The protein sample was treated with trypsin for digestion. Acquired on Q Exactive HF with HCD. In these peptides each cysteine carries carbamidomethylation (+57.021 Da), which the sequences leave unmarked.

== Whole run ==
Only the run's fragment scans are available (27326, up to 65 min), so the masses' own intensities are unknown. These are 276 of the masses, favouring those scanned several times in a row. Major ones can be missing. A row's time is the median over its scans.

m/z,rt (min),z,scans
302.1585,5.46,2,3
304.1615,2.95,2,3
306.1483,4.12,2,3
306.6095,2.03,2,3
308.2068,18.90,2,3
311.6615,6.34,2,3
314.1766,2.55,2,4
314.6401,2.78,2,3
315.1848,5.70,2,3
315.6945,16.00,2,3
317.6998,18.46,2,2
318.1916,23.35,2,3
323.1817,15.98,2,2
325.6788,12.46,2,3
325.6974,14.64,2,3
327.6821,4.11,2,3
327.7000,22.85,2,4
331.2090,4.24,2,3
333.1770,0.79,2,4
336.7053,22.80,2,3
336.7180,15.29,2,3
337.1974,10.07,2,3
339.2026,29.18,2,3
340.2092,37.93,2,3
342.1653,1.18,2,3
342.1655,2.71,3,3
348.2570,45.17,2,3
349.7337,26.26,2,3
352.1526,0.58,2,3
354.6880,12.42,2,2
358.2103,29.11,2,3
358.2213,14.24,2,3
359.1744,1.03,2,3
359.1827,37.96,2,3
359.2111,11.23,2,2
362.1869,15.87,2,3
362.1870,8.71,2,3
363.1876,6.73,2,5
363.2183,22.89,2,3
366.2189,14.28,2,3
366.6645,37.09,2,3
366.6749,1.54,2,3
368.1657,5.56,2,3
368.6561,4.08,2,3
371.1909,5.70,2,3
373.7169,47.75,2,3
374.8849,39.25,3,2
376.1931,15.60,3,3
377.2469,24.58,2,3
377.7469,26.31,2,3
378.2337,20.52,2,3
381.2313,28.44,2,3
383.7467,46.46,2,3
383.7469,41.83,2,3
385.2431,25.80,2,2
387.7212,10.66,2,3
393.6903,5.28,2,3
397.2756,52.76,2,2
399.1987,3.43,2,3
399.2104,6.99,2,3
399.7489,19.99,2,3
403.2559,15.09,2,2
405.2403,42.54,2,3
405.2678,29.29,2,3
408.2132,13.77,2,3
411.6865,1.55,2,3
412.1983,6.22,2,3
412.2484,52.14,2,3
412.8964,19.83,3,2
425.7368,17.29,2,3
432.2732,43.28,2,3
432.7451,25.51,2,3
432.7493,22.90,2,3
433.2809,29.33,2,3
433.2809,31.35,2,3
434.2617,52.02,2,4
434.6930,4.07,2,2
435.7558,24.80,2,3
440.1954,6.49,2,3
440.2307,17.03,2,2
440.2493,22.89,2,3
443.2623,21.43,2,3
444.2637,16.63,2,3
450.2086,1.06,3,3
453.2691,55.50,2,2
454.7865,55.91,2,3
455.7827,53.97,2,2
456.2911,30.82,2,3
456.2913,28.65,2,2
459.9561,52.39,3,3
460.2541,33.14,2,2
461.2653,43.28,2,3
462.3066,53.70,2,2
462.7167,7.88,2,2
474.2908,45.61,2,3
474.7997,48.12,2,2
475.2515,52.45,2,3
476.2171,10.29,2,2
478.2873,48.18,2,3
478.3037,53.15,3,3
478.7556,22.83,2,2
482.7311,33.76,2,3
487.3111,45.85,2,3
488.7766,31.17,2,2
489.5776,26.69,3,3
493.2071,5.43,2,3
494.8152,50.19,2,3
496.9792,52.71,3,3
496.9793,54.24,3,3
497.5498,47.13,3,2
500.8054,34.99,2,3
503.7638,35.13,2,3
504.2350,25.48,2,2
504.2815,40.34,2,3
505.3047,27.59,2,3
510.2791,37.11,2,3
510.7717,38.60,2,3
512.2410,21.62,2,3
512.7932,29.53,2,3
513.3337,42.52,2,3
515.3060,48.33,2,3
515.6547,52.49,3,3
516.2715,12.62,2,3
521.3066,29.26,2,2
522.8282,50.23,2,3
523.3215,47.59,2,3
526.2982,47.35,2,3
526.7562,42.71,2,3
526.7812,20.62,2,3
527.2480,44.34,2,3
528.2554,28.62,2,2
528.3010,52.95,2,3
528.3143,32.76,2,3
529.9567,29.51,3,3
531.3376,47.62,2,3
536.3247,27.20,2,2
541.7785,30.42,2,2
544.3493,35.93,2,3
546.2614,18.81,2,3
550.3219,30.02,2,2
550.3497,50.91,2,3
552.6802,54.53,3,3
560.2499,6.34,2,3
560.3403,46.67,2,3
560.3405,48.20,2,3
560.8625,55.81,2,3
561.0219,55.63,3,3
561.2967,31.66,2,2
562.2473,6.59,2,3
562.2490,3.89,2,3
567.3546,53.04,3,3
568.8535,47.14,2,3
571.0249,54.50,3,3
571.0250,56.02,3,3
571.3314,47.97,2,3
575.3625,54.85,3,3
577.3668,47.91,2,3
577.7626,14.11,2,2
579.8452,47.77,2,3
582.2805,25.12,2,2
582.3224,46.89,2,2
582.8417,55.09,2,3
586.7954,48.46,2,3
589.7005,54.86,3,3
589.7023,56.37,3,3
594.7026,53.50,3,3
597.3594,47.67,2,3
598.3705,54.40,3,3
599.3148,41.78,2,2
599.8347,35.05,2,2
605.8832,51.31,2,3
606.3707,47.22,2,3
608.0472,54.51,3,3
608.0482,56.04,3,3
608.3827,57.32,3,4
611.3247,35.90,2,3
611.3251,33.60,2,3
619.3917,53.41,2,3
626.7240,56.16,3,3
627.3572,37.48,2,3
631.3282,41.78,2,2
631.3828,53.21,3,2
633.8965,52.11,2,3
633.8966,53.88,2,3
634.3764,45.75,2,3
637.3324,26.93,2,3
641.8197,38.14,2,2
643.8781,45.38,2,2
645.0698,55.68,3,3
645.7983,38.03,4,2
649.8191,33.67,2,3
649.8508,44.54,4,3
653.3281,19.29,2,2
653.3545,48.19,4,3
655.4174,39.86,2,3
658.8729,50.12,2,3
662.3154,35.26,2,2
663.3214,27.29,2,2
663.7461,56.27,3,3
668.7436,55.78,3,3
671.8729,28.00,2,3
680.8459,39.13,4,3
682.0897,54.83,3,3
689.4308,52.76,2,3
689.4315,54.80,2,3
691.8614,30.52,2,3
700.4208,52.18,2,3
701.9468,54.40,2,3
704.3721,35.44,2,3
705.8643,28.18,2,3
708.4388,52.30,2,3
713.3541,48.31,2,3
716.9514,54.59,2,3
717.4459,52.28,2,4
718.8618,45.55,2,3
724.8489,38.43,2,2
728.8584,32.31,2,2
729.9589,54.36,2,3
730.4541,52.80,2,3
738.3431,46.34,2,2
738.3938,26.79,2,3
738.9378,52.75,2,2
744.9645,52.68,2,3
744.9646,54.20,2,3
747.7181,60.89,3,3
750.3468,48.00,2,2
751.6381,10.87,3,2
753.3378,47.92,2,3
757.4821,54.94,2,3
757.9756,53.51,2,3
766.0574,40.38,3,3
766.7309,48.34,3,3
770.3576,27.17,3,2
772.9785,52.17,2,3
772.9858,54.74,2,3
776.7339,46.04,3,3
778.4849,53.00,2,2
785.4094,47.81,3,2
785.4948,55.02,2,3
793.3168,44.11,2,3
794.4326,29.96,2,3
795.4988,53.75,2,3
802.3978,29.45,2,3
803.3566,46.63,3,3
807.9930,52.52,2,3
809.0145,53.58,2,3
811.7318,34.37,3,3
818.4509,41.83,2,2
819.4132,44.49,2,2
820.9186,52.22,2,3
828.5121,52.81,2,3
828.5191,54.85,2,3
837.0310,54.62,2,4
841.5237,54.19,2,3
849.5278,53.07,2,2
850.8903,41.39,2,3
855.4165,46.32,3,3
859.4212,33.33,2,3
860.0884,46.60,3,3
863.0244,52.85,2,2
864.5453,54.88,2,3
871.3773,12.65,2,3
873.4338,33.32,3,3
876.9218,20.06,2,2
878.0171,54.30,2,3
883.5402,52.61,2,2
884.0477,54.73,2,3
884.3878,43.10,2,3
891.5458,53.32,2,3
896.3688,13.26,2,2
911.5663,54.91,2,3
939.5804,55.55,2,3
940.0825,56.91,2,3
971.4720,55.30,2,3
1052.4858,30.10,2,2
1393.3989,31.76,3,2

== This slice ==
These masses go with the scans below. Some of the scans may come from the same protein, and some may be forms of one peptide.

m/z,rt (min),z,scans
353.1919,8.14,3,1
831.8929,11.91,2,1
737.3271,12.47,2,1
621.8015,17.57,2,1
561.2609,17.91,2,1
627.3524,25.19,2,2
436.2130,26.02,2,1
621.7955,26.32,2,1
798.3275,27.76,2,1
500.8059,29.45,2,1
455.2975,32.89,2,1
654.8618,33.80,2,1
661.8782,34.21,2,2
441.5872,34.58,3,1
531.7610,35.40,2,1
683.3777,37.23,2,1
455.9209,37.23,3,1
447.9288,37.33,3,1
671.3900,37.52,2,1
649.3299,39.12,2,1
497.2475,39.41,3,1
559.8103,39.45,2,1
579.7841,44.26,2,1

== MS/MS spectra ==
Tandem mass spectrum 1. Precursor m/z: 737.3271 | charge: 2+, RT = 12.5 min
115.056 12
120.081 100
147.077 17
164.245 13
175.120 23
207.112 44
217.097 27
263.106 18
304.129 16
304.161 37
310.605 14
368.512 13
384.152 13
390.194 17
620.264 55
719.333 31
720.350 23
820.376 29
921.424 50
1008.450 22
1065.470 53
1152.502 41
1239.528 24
Annotated peaks:
* 175.120 = y1 +R
* 304.161 = y2 +E
* 620.264 = y5 +SND
* 719.333 = y6 +V
* 820.376 = y7 +T
* 921.424 = y8 +T
* 1008.450 = y9 +S
* 1065.470 = y10 +G
* 1152.502 = y11 +S
* 1239.528 = y12 +S
* 217.097 = b2-18
* 304.129 = b3-18
* 207.112 = a2
* 120.081 = imm(F)
Peptide: FSSSGSTTVSNDER, very strong

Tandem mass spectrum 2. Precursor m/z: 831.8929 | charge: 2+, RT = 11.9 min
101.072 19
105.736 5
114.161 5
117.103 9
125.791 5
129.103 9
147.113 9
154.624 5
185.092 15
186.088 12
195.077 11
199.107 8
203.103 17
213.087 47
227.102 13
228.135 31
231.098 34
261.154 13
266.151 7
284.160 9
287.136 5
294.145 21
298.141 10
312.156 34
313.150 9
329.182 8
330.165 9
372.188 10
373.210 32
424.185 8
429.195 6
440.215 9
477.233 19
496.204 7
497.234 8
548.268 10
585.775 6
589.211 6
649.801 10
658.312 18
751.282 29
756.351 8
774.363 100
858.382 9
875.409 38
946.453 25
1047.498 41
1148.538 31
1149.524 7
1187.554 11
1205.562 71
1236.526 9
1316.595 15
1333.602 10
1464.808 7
Annotated peaks:
* 147.113 = y1 +K
* 261.154 = y2 +N
* 477.233 = y4 +SE
* 548.268 = y5 +A
* 774.363 = y7 +PE
* 875.409 = y8 +T
* 946.453 = y9 +A
* 1047.498 = y10 +T
* 1148.538 = y11 +T
* 1205.562 = y12 +G
* 1333.602 = y13 +Q
* 231.098 = b2 +ET
* 330.165 = b3 +V
* 129.103 = y1-18
* 372.188 = y3-18
* 756.351 = y7-18
* 858.382 = y8-17
* 1187.554 = y12-18
* 1316.595 = y13-17
* 658.312 = y13-18^2
* 213.087 = b2-18
* 312.156 = b3-18
* 440.215 = b4-18
* 497.234 = b5-18
* 203.103 = a2
* 186.088 = int(QG)
* 199.107 = int(TP)
* 227.102 = int(PE)
* 228.135 = int(VQ)
* 287.136 = int(QGT)
* 298.141 = int(PEA)
* 329.182 = int(TVQ)
* 101.072 = imm(Q)
Peptide: ETVQGTTATPEASENK, very strong

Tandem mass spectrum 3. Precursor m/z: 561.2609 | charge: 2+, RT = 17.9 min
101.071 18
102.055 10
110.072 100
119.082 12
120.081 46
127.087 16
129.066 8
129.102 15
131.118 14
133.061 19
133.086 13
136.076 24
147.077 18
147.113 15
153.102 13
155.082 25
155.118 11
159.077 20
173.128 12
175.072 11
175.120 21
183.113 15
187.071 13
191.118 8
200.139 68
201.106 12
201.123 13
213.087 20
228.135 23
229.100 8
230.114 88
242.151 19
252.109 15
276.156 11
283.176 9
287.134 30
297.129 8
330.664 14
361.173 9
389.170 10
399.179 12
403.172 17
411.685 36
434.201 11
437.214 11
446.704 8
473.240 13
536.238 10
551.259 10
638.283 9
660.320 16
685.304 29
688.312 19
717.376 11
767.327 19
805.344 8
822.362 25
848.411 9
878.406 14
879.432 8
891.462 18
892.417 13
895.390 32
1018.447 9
Annotated peaks:
* 133.061 = y1 +N
* 230.114 = y2 +P
* 287.134 = y3 +G
* 434.201 = y4 +F
* 685.304 = y7 +GGH
* 822.362 = y8 +H
* 411.685 = y8^2
* 187.071 = b2 +DA
* 437.214 = b4 +IH
* 551.259 = b6 +GG
* 688.312 = b7 +H
* 892.417 = b9 +FG
* 446.704 = b9^2
* 213.087 = y2-17
* 805.344 = y8-17
* 403.172 = y8-17^2
* 159.077 = a2
* 660.320 = a7
* 127.087 = int(GP-28)
* 155.082 = int(GP)
* 252.109 = int(HGG)
* 389.170 = int(HGGH)
* 399.179 = int(GGHF)
* 110.072 = imm(H)
* 120.081 = imm(F)
Peptide: DAIHGGHFGPN, very strong

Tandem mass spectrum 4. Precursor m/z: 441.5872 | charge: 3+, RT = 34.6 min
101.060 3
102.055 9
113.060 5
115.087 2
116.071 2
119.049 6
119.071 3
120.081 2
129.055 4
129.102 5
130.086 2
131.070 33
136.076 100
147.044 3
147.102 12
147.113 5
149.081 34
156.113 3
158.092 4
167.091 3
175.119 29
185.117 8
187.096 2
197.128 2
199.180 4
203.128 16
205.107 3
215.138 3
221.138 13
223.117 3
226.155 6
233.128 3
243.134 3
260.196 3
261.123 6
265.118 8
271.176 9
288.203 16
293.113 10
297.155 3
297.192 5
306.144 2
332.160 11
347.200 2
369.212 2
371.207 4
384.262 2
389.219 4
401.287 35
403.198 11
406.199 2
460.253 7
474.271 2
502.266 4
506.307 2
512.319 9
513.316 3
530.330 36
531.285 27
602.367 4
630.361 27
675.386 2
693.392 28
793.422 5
Annotated peaks:
* 175.119 = y1 +R
* 288.203 = y2 +I
* 401.287 = y3 +I
* 530.330 = y4 +E
* 693.392 = y5 +Y
* 347.200 = y5^2
* 226.155 = b2 +KP
* 389.219 = b3 +Y
* 460.253 = b4 +A
* 630.361 = b6 +AV
* 793.422 = b7 +Y
* 158.092 = y1-17
* 271.176 = y2-17
* 384.262 = y3-17
* 512.319 = y4-18
* 675.386 = y5-18
* 371.207 = b3-18
* 602.367 = a6
* 215.138 = int(EI-28)
* 233.128 = int(PY-28)
* 243.134 = int(EI)
* 261.123 = int(PY)
* 265.118 = int(YE-28)
* 293.113 = int(YE)
* 306.144 = int(YAA)
* 332.160 = int(PYA)
* 403.198 = int(PYAA)
* 406.199 = int(YEI)
* 502.266 = int(PYAAV)
* 102.055 = imm(E)
* 136.076 = imm(Y)
Peptide: KPYAAVYEIIR, very strong

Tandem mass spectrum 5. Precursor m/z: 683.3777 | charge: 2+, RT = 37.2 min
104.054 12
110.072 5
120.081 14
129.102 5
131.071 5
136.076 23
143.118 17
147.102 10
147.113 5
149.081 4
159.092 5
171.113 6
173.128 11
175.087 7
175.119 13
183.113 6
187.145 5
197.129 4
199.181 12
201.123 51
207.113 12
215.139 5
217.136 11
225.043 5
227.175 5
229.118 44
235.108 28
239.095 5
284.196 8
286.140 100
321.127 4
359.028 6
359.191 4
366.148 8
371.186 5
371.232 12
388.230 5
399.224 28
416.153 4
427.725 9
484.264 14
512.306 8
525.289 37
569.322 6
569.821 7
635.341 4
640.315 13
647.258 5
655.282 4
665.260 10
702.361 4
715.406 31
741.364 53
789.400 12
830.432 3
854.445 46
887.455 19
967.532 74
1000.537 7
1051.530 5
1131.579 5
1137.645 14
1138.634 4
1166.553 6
Annotated peaks:
* 175.119 = y1 +R
* 388.230 = y3 +NV
* 525.289 = y4 +H
* 640.315 = y5 +D
* 741.364 = y6 +T
* 371.186 = y6^2
* 854.445 = y7 +I
* 427.725 = y7^2
* 967.532 = y8 +L
* 484.264 = y8^2
* 1137.645 = y10 +GI
* 569.322 = y10^2
* 229.118 = b2 +DL
* 286.140 = b3 +G
* 399.224 = b4 +I
* 512.306 = b5 +L
* 201.123 = a2
* 143.118 = int(LG-28)
* 171.113 = int(LG)
* 187.145 = int(IT-28)
* 197.129 = int(IT-18)
* 199.181 = int(IL-28)
* 215.139 = int(IT)
* 227.175 = int(IL)
* 284.196 = int(LGI)
* 110.072 = imm(H)
* 569.821 = y10^2 iso1
Peptide: DLGILITDHNVR, very strong

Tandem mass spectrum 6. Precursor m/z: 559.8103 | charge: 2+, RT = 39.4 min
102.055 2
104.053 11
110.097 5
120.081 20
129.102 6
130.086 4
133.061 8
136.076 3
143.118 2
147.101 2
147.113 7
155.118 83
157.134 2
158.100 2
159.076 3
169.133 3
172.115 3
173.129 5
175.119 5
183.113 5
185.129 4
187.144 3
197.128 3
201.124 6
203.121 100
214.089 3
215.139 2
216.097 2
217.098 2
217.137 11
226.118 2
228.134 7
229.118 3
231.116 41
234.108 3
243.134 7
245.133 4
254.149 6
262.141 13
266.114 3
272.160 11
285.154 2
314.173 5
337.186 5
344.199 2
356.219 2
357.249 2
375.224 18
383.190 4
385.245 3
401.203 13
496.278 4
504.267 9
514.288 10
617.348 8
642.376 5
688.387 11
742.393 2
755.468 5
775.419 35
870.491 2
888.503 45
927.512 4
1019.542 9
Annotated peaks:
* 147.113 = y1 +K
* 262.141 = y2 +D
* 375.224 = y3 +I
* 504.267 = y4 +E
* 617.348 = y5 +L
* 688.387 = y6 +A
* 775.419 = y7 +S
* 888.503 = y8 +L
* 1019.542 = y9 +M
* 231.116 = b2 +VM
* 344.199 = b3 +L
* 129.102 = y1-18
* 130.086 = y1-17
* 870.491 = y8-18
* 203.121 = a2
* 157.134 = int(AL-28)
* 159.076 = int(SA)
* 173.129 = int(LS-28)
* 183.113 = int(LS-18)
* 185.129 = int(AL)
* 201.124 = int(LS)
* 215.139 = int(LE-28)
* 217.137 = int(ML-28)
* 229.118 = int(ID)
* 243.134 = int(LE)
* 245.133 = int(ML)
* 254.149 = int(LSA-18)
* 272.160 = int(LSA)
* 314.173 = int(ALE)
* 356.219 = int(LEI)
* 385.245 = int(LSAL)
* 401.203 = int(SALE)
* 102.055 = imm(E)
* 104.053 = imm(M)
Peptide: VMLSALEIDK, very strong

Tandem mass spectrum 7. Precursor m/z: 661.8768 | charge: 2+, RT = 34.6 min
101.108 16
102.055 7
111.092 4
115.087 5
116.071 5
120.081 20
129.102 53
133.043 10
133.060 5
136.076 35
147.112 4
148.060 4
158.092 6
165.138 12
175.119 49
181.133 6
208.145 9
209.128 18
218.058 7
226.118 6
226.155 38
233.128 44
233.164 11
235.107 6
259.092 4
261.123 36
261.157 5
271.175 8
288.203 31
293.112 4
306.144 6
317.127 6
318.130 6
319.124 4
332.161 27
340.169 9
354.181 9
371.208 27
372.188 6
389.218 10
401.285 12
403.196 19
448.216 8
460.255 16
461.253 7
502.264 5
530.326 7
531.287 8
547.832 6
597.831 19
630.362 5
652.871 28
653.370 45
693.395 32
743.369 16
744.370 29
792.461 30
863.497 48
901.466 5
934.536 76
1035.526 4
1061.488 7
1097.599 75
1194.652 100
The same neutral mass as scan 4, at another charge and at about the same time. Shared peaks include that scan's b3, b4, b6, y1, y2, y3, y4 and y5.
Annotated peaks:
* 175.119 = y1 +R
* 288.203 = y2 +I
* 401.285 = y3 +I
* 530.326 = y4 +E
* 693.395 = y5 +Y
* 792.461 = y6 +V
* 863.497 = y7 +A
* 934.536 = y8 +A
* 1097.599 = y9 +Y
* 1194.652 = y10 +P
* 597.831 = y10^2
* 226.155 = b2 +KP
* 389.218 = b3 +Y
* 460.255 = b4 +A
* 531.287 = b5 +A
* 630.362 = b6 +V
* 158.092 = y1-17
* 271.175 = y2-17
* 208.145 = b2-18
* 209.128 = b2-17
* 371.208 = b3-18
* 372.188 = b3-17
* 101.108 = a1
* 652.871 = precursor-18^2
* 653.370 = precursor-17^2
* 233.128 = int(PY-28)
* 235.107 = int(YA)
* 261.123 = int(PY)
* 293.112 = int(YE)
* 306.144 = int(YAA)
* 332.161 = int(PYA)
* 403.196 = int(PYAA)
* 502.264 = int(PYAAV)
* 102.055 = imm(E)
* 136.076 = imm(Y)
Peptide: KPYAAVYEIIR, very strong

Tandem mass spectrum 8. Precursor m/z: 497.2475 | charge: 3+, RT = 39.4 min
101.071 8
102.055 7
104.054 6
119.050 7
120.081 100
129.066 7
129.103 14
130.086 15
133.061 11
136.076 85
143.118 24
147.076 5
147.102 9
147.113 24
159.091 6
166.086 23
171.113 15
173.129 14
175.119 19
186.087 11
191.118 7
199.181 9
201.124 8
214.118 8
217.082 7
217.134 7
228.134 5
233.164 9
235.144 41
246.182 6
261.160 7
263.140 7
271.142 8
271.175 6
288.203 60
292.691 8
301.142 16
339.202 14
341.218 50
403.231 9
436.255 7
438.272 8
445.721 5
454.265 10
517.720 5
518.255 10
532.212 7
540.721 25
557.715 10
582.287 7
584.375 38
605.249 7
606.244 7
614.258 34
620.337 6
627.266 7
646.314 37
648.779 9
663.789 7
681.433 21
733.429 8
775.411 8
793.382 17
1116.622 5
Annotated peaks:
* 175.119 = y1 +R
* 288.203 = y2 +I
* 403.231 = y3 +D
* 518.255 = y4 +D
* 646.314 = y6 +GA
* 793.382 = y7 +F
* 445.721 = y8^2 +P
* 214.118 = b2 +VN
* 271.142 = b3 +G
* 271.175 = y2-17
* 582.287 = b6-18
* 120.081 = imm(F)
Peptide: VNGLDTPFGADDIR, very strong

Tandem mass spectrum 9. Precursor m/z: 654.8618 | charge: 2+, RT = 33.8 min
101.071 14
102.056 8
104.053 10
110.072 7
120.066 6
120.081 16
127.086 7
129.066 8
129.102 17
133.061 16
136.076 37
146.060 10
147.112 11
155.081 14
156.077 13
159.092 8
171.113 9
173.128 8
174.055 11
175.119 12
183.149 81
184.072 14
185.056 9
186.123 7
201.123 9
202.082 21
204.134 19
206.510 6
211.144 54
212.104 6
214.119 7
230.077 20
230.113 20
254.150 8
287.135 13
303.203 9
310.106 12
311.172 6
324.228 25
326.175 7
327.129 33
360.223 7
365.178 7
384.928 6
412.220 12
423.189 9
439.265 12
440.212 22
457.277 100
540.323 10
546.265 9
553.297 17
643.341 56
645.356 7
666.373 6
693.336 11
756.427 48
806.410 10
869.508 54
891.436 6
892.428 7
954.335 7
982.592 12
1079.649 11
Annotated peaks:
* 147.112 = y1 +K
* 204.134 = y2 +G
* 303.203 = y3 +V
* 360.223 = y4 +G
* 457.277 = y5 +P
* 643.341 = y7 +GE
* 756.427 = y8 +I
* 869.508 = y9 +L
* 982.592 = y10 +I
* 1079.649 = y11 +P
* 540.323 = y11^2
* 230.077 = b2 +ND
* 327.129 = b3 +P
* 440.212 = b4 +I
* 553.297 = b5 +L
* 129.102 = y1-18
* 186.123 = y2-18
* 310.106 = b3-17
* 423.189 = b4-17
* 202.082 = a2
* 412.220 = a4
* 127.086 = int(PG-28)
* 155.081 = int(PG)
* 171.113 = int(IG)
* 183.149 = int(PI-28)
* 211.144 = int(PI)
* 214.119 = int(GVG)
* 254.150 = int(PGV)
* 311.172 = int(PGVG)
* 324.228 = int(PIL)
* 102.056 = imm(E)
Peptide: NDPILIGEPGVGK, very strong

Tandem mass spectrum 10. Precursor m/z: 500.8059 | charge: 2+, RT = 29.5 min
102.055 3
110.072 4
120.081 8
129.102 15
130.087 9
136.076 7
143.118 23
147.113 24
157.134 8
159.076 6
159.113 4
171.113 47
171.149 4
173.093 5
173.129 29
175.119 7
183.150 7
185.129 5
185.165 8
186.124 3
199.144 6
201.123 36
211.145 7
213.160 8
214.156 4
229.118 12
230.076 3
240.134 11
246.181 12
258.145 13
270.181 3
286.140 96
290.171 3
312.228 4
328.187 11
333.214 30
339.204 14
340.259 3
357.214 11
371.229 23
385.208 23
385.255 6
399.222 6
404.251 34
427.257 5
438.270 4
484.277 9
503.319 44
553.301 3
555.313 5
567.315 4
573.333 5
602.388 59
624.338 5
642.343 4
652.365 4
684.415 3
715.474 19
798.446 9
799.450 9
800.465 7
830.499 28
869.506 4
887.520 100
Annotated peaks:
* 147.113 = y1 +K
* 246.181 = y2 +V
* 333.214 = y3 +S
* 404.251 = y4 +A
* 503.319 = y5 +V
* 602.388 = y6 +V
* 715.474 = y7 +I
* 830.499 = y8 +D
* 887.520 = y9 +G
* 171.113 = b2 +IG
* 286.140 = b3 +D
* 399.222 = b4 +I
* 129.102 = y1-18
* 130.087 = y1-17
* 869.506 = y9-18
* 143.118 = a2
* 258.145 = a3
* 371.229 = a4
* 159.076 = int(AS)
* 171.149 = int(VV-28)
* 185.165 = int(IV-28)
* 199.144 = int(VV)
* 201.123 = int(DI-28)
* 213.160 = int(IV)
* 229.118 = int(DI)
* 270.181 = int(VVA)
* 312.228 = int(IVV)
* 328.187 = int(DIV)
* 357.214 = int(VVAS)
* 385.208 = int(GDIV)
* 427.257 = int(DIVV)
Peptide: IGDIVVASVK, very strong

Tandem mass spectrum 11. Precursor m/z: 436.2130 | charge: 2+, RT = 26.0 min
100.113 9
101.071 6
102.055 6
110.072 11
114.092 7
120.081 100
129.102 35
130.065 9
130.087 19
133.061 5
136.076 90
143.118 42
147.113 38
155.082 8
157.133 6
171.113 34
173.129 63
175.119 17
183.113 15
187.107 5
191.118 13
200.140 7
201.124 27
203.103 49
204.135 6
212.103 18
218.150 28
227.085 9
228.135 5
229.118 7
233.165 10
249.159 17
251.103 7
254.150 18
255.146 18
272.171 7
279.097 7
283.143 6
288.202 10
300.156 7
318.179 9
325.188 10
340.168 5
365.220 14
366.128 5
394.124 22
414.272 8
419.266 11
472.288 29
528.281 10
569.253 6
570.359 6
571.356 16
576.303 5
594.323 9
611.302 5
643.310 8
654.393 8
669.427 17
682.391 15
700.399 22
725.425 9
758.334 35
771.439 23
Annotated peaks:
* 147.113 = y1 +K
* 218.150 = y2 +A
* 365.220 = y3 +F
* 528.281 = y4 +Y
* 643.310 = y5 +D
* 758.334 = y6 +D
* 229.118 = b2 +ID
* 129.102 = y1-18
* 130.087 = y1-17
* 200.140 = y2-18
* 201.124 = a2
* 394.124 = int(DDY)
* 120.081 = imm(F)
* 136.076 = imm(Y)
Peptide: IDDYFAK, very strong

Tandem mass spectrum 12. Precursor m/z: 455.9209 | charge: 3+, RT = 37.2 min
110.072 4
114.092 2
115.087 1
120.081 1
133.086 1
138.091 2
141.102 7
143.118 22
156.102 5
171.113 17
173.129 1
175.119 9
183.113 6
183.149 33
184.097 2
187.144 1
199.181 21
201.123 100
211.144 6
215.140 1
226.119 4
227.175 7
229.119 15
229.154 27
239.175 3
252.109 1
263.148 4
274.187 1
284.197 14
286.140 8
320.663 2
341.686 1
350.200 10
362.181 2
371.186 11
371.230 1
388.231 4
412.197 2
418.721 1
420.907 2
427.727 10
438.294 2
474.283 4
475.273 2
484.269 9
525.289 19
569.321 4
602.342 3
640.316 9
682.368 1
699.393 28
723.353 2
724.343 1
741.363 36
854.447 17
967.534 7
Same neutral mass as scan 5, at another charge and at about the same time. Recurring here: that scan's y5, y6, y6^2, y7, y7^2, y8, y8^2 and y10^2.
Annotated peaks:
* 175.119 = y1 +R
* 274.187 = y2 +V
* 388.231 = y3 +N
* 525.289 = y4 +H
* 263.148 = y4^2
* 640.316 = y5 +D
* 320.663 = y5^2
* 741.363 = y6 +T
* 371.186 = y6^2
* 854.447 = y7 +I
* 427.727 = y7^2
* 967.534 = y8 +L
* 484.269 = y8^2
* 569.321 = y10^2 +GI
* 229.119 = b2 +DL
* 286.140 = b3 +G
* 723.353 = y6-18
* 724.343 = y6-17
* 362.181 = y6-18^2
* 418.721 = y7-18^2
* 201.123 = a2
* 143.118 = int(LG-28)
* 171.113 = int(LG)
* 187.144 = int(IT-28)
* 199.181 = int(IL-28)
* 215.140 = int(IT)
* 227.175 = int(IL)
* 252.109 = int(HN)
* 284.197 = int(LGI)
* 110.072 = imm(H)
Peptide: DLGILITDHNVR, very strong

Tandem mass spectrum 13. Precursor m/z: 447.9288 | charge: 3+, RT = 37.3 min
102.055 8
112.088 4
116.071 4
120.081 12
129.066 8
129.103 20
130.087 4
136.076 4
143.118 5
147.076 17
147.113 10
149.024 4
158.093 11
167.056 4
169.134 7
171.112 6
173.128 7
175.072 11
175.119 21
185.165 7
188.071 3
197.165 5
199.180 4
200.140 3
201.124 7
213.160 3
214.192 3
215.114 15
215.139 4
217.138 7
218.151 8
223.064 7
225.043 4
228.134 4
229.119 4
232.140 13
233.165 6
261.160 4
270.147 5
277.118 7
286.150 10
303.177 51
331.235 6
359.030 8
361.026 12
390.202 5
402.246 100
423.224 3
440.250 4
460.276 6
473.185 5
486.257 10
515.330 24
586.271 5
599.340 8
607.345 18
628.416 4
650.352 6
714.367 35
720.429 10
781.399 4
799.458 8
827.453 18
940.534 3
Annotated peaks:
* 175.119 = y1 +R
* 232.140 = y2 +G
* 303.177 = y3 +A
* 402.246 = y4 +V
* 515.330 = y5 +I
* 628.416 = y6 +L
* 607.345 = y11^2
* 486.257 = b4
* 599.340 = b5 +I
* 714.367 = b6 +D
* 827.453 = b7 +L
* 940.534 = b8 +I
* 158.093 = y1-17
* 215.114 = y2-17
* 286.150 = y3-17
* 214.192 = a2
* 799.458 = a7
* 129.066 = int(AG)
* 143.118 = int(VA-28)
* 171.112 = int(VA)
* 185.165 = int(IV-28)
* 201.124 = int(DI-28)
* 213.160 = int(IV)
* 228.134 = int(VAG)
* 229.119 = int(DI)
* 473.185 = int(EDID)
* 102.055 = imm(E)
* 112.088 = imm(R-17)
Peptide: KIEDIDLIVAGR, very strong

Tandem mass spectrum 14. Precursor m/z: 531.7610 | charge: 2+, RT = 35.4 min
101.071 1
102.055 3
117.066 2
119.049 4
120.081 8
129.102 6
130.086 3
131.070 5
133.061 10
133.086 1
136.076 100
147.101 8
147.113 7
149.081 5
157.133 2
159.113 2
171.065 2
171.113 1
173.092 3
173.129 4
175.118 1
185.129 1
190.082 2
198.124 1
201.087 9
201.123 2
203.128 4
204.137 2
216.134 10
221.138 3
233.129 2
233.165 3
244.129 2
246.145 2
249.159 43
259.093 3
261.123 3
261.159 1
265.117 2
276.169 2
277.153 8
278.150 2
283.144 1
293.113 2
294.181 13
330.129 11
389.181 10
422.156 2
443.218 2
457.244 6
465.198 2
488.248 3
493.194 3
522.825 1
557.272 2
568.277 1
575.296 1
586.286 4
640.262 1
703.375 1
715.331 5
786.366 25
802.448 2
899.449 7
Annotated peaks:
* 147.113 = y1 +K
* 294.181 = y2 +F
* 457.244 = y3 +Y
* 586.286 = y4 +E
* 715.331 = y5 +E
* 786.366 = y6 +A
* 899.449 = y7 +L
* 277.153 = b2 +YL
* 129.102 = y1-18
* 130.086 = y1-17
* 276.169 = y2-18
* 568.277 = y4-18
* 249.159 = a2
* 157.133 = int(LA-28)
* 173.092 = int(AE-28)
* 185.129 = int(LA)
* 201.087 = int(AE)
* 259.093 = int(EE)
* 265.117 = int(EY-28)
* 293.113 = int(EY)
* 330.129 = int(AEE)
* 422.156 = int(EEY)
* 493.194 = int(AEEY)
* 102.055 = imm(E)
* 120.081 = imm(F)
* 136.076 = imm(Y)
Peptide: YLAEEYFK, very strong

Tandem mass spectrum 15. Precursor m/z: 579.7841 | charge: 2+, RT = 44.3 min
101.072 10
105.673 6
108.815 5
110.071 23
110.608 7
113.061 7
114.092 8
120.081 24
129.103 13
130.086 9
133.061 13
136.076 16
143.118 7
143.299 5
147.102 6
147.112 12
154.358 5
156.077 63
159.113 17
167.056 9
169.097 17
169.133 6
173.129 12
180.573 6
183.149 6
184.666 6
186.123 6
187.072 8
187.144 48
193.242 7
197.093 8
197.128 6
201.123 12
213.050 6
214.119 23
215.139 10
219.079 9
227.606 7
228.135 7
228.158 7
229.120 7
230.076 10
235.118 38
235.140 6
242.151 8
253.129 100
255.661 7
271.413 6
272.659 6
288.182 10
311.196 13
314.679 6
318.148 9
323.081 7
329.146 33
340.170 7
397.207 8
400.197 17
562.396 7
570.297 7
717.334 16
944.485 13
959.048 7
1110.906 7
Annotated peaks:
* 156.077 = y1 +H
* 253.129 = y2 +P
* 400.197 = y3 +F
* 717.334 = y6 +SMV
* 214.119 = b2 +VN
* 329.146 = b3 +D
* 235.118 = y2-18
* 197.093 = b2-17
* 186.123 = a2
* 318.148 = int(SMV)
* 110.071 = imm(H)
* 120.081 = imm(F)
Peptide: VNDLSMVFPH, very strong

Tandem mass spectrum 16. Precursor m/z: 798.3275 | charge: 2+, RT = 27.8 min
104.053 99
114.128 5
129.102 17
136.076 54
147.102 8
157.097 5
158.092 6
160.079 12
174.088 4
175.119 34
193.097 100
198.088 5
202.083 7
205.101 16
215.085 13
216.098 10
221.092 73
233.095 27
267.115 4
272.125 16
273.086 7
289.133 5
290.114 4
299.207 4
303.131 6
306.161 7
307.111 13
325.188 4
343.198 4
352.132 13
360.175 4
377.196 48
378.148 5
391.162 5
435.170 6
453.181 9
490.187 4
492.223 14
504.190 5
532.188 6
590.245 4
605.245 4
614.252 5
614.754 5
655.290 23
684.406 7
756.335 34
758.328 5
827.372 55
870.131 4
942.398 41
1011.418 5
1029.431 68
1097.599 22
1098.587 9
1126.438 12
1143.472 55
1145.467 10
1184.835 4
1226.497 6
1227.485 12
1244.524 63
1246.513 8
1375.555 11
Annotated peaks:
* 175.119 = y1 +R
* 306.161 = y2 +M
* 377.196 = y3 +A
* 492.223 = y4 +D
* 655.290 = y5 +Y
* 756.335 = y6 +T
* 827.372 = y7 +A
* 942.398 = y8 +D
* 1029.431 = y9 +S
* 1143.472 = y10 +N
* 1244.524 = y11 +T
* 1375.555 = y12 +M
* 221.092 = b2 +GY
* 352.132 = b3 +M
* 453.181 = b4 +T
* 158.092 = y1-17
* 289.133 = y2-17
* 1011.418 = y9-18
* 1126.438 = y10-17
* 1227.485 = y11-17
* 614.252 = y11-17^2
* 435.170 = b4-18
* 193.097 = a2
* 174.088 = int(NS-28)
* 198.088 = int(TN-18)
* 202.083 = int(NS)
* 205.101 = int(MT-28)
* 215.085 = int(MT-18)
* 216.098 = int(TN)
* 233.095 = int(MT)
* 303.131 = int(TNS)
* 104.053 = imm(M)
* 136.076 = imm(Y)
* 614.754 = y11-17^2 iso1
Peptide: GYMTNSDATYDAMR, very strong

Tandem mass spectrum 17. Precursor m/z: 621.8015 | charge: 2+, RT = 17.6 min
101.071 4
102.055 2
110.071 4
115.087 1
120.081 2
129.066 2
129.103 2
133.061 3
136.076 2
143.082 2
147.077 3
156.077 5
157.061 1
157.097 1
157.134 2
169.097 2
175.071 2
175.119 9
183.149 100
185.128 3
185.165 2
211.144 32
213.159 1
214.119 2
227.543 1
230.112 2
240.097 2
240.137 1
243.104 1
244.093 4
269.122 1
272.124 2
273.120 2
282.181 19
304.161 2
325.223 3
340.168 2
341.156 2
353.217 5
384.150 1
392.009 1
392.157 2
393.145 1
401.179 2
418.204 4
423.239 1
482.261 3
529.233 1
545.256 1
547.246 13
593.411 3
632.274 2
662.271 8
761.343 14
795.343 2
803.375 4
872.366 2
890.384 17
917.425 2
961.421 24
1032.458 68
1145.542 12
Annotated peaks:
* 175.119 = y1 +R
* 304.161 = y2 +E
* 418.204 = y3 +N
* 547.246 = y4 +E
* 662.271 = y5 +D
* 761.343 = y6 +V
* 890.384 = y7 +E
* 961.421 = y8 +A
* 1032.458 = y9 +A
* 1145.542 = y10 +I
* 211.144 = b2 +PI
* 282.181 = b3 +A
* 353.217 = b4 +A
* 482.261 = b5 +E
* 401.179 = y3-17
* 529.233 = y4-18
* 872.366 = y7-18
* 183.149 = a2
* 325.223 = a4
* 115.087 = int(AA-28)
* 143.082 = int(AA)
* 157.134 = int(IA-28)
* 185.128 = int(IA)
* 244.093 = int(EN)
* 272.124 = int(AAE)
* 102.055 = imm(E)
Peptide: PIAAEVDENER, very strong

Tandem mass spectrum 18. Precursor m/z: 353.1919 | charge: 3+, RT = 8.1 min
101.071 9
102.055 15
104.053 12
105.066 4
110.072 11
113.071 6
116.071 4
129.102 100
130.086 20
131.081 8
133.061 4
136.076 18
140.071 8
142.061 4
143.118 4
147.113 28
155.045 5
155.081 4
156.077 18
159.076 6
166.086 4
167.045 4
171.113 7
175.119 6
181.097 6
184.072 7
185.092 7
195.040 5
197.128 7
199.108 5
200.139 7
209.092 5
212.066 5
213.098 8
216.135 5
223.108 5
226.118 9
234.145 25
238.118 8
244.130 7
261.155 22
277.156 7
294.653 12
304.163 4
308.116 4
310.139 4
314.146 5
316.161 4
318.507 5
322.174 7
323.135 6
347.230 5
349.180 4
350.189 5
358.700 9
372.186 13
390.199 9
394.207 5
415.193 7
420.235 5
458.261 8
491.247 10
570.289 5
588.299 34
Annotated peaks:
* 147.113 = y1 +K
* 261.155 = y2 +N
* 131.081 = y2^2
* 390.199 = y3 +E
* 491.247 = y4 +T
* 588.299 = y5 +P
* 294.653 = y5^2
* 358.700 = y6^2 +K
* 129.102 = y1-18
* 130.086 = y1-17
* 244.130 = y2-17
* 372.186 = y3-18
* 570.289 = y5-18
* 350.189 = y6-17^2
* 212.066 = b2-17
* 102.055 = imm(E)
Peptide: NNLKPTENK, very strong

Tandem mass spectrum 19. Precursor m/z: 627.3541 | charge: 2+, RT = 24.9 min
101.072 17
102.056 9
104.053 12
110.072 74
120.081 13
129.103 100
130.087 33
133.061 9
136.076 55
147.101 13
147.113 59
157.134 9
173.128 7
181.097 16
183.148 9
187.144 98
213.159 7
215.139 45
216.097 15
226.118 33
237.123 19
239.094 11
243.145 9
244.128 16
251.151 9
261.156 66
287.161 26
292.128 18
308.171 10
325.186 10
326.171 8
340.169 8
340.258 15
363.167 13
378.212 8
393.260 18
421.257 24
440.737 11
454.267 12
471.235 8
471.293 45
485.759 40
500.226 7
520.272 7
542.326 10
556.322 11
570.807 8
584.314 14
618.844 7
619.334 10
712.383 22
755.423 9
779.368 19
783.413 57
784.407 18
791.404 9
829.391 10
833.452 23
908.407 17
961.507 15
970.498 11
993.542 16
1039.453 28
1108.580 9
Annotated peaks:
* 147.113 = y1 +K
* 261.156 = y2 +N
* 471.293 = y4 +PL
* 542.326 = y5 +A
* 833.452 = y7 +YQ
* 970.498 = y8 +H
* 485.759 = y8^2
* 570.807 = y10^2 +GL
* 421.257 = b4
* 584.314 = b5 +Y
* 712.383 = b6 +Q
* 783.413 = b7 +A
* 440.737 = b8^2 +P
* 993.542 = b9 +L
* 129.103 = y1-18
* 130.087 = y1-17
* 243.145 = y2-18
* 244.128 = y2-17
* 454.267 = y4-17
* 393.260 = a4
* 556.322 = a5
* 755.423 = a7
* 618.844 = precursor-17^2
* 251.151 = int(LH)
* 292.128 = int(YQ)
* 308.171 = int(GLH)
* 325.186 = int(PLN)
* 363.167 = int(YQA)
* 471.235 = int(GLHY)
* 500.226 = int(HYQA)
* 101.072 = imm(Q)
* 110.072 = imm(H)
* 136.076 = imm(Y)
Peptide: LGLHYQAPLNK, very strong

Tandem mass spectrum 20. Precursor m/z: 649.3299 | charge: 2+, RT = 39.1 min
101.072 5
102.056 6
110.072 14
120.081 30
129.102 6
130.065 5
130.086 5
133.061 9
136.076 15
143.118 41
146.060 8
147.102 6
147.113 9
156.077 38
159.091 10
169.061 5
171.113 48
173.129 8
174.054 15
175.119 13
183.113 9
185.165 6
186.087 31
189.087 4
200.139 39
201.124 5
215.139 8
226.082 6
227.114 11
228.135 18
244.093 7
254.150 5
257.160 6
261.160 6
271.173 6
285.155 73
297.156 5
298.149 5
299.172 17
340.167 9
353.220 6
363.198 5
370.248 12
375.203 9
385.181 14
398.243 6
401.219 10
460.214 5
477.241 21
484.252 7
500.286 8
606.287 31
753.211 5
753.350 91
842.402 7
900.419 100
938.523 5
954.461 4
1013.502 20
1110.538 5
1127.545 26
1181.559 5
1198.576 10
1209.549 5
Annotated peaks:
* 175.119 = y1 +R
* 363.198 = y3 +ST
* 477.241 = y4 +N
* 606.287 = y5 +E
* 753.350 = y6 +F
* 900.419 = y7 +F
* 1013.502 = y8 +L
* 1127.545 = y9 +N
* 1198.576 = y10 +A
* 171.113 = b2 +VA
* 285.155 = b3 +N
* 398.243 = b4 +L
* 460.214 = y4-17
* 1181.559 = y10-17
* 143.118 = a2
* 257.160 = a3
* 186.087 = int(AN)
* 189.087 = int(ST)
* 200.139 = int(NL-28)
* 226.082 = int(EN-18)
* 228.135 = int(NL)
* 244.093 = int(EN)
* 261.160 = int(LF)
* 299.172 = int(ANL)
* 375.203 = int(NLF)
* 102.056 = imm(E)
* 120.081 = imm(F)
Peptide: VANLFFENSTR, very strong

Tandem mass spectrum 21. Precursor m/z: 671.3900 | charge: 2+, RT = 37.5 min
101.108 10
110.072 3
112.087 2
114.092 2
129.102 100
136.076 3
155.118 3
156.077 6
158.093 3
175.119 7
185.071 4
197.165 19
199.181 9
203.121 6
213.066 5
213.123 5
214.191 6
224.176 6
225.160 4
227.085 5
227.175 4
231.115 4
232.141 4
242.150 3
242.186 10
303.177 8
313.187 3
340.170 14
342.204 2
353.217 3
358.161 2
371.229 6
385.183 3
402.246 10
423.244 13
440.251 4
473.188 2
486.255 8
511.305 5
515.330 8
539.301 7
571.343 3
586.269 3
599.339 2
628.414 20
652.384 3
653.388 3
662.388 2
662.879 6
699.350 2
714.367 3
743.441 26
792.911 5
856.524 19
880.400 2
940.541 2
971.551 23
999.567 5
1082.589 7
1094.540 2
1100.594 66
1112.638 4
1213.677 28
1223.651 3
The same neutral mass as scan 13, in a different charge state and at about the same time. Shared peaks include that scan's b6, b8, y1, y2, y3, y4, y5 and y6.
Annotated peaks:
* 175.119 = y1 +R
* 232.141 = y2 +G
* 303.177 = y3 +A
* 402.246 = y4 +V
* 515.330 = y5 +I
* 628.414 = y6 +L
* 743.441 = y7 +D
* 856.524 = y8 +I
* 971.551 = y9 +D
* 1100.594 = y10 +E
* 1213.677 = y11 +I
* 242.186 = b2 +KI
* 371.229 = b3 +E
* 486.255 = b4 +D
* 599.339 = b5 +I
* 714.367 = b6 +D
* 940.541 = b8 +LI
* 158.093 = y1-17
* 1082.589 = y10-18
* 224.176 = b2-18
* 225.160 = b2-17
* 353.217 = b3-18
* 511.305 = b9-18^2
* 101.108 = a1
* 214.191 = a2
* 571.343 = a5
* 662.388 = precursor-18^2
* 662.879 = precursor-17^2
* 199.181 = int(LI-28)
* 227.175 = int(LI)
* 342.204 = int(IDL)
* 358.161 = int(IED)
* 473.188 = int(EDID)
* 112.087 = imm(R-17)
Peptide: KIEDIDLIVAGR, very strong

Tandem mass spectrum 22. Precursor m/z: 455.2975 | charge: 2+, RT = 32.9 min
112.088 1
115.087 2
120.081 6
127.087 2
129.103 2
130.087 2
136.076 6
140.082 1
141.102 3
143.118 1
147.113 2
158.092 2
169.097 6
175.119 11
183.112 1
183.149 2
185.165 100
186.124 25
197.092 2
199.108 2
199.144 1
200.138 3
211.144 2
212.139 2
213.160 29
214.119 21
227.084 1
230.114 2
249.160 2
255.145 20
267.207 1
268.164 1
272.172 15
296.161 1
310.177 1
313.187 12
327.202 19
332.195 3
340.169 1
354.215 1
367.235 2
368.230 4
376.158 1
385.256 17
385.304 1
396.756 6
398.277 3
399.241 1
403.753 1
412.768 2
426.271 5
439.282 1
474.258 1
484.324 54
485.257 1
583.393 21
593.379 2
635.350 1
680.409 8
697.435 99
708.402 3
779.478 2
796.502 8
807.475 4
Annotated peaks:
* 175.119 = y1 +R
* 272.172 = y2 +P
* 385.256 = y3 +L
* 484.324 = y4 +V
* 583.393 = y5 +V
* 697.435 = y6 +N
* 796.502 = y7 +V
* 213.160 = b2 +LV
* 327.202 = b3 +N
* 426.271 = b4 +V
* 158.092 = y1-17
* 255.145 = y2-17
* 368.230 = y3-17
* 680.409 = y6-17
* 779.478 = y7-17
* 310.177 = b3-17
* 185.165 = a2
* 398.277 = a4
* 183.149 = int(LP-28)
* 186.124 = int(VN-28)
* 199.144 = int(VV)
* 211.144 = int(LP)
* 214.119 = int(VN)
* 313.187 = int(VNV)
* 112.088 = imm(R-17)
Peptide: LVNVVLPR, very strong

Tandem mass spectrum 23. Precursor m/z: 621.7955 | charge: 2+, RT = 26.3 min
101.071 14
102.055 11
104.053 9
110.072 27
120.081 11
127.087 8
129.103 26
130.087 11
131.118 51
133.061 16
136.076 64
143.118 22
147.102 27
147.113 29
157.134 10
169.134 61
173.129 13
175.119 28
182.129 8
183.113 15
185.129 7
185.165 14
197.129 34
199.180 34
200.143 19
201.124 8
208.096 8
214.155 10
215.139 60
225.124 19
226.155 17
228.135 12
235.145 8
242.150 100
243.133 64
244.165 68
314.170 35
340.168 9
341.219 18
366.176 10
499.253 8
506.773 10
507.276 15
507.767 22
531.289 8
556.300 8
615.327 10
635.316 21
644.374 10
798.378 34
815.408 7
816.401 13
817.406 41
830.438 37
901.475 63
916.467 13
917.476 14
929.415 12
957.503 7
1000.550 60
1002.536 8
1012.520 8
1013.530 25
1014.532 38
Annotated peaks:
* 147.113 = y1 +K
* 244.165 = y2 +P
* 635.316 = y6
* 798.378 = y7 +Y
* 929.415 = y8 +M
* 243.133 = b2 +LE
* 314.170 = b3 +A
* 129.103 = y1-18
* 130.087 = y1-17
* 226.155 = y2-18
* 225.124 = b2-18
* 215.139 = a2
* 102.055 = imm(E)
* 104.053 = imm(M)
* 136.076 = imm(Y)
Peptide: LEAMYGGNYPK, very strong

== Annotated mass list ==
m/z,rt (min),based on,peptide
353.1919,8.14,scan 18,NNLKPTENK
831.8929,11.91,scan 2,ETVQGTTATPEASENK
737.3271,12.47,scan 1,FSSSGSTTVSNDER
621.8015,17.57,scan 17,PIAAEVDENER
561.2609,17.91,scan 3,DAIHGGHFGPN
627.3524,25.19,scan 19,LGLHYQAPLNK
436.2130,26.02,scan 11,IDDYFAK
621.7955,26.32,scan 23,LEAMYGGNYPK
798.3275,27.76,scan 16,GYMTNSDATYDAMR
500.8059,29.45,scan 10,IGDIVVASVK
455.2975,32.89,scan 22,LVNVVLPR
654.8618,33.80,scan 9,NDPILIGEPGVGK
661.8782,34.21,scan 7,KPYAAVYEIIR
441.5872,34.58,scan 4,KPYAAVYEIIR
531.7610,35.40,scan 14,YLAEEYFK
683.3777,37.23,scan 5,DLGILITDHNVR
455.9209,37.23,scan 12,DLGILITDHNVR
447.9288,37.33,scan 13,KIEDIDLIVAGR
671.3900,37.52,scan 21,KIEDIDLIVAGR
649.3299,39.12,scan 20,VANLFFENSTR
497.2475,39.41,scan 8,VNGLDTPFGADDIR
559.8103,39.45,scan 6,VMLSALEIDK
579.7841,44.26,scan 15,VNDLSMVFPH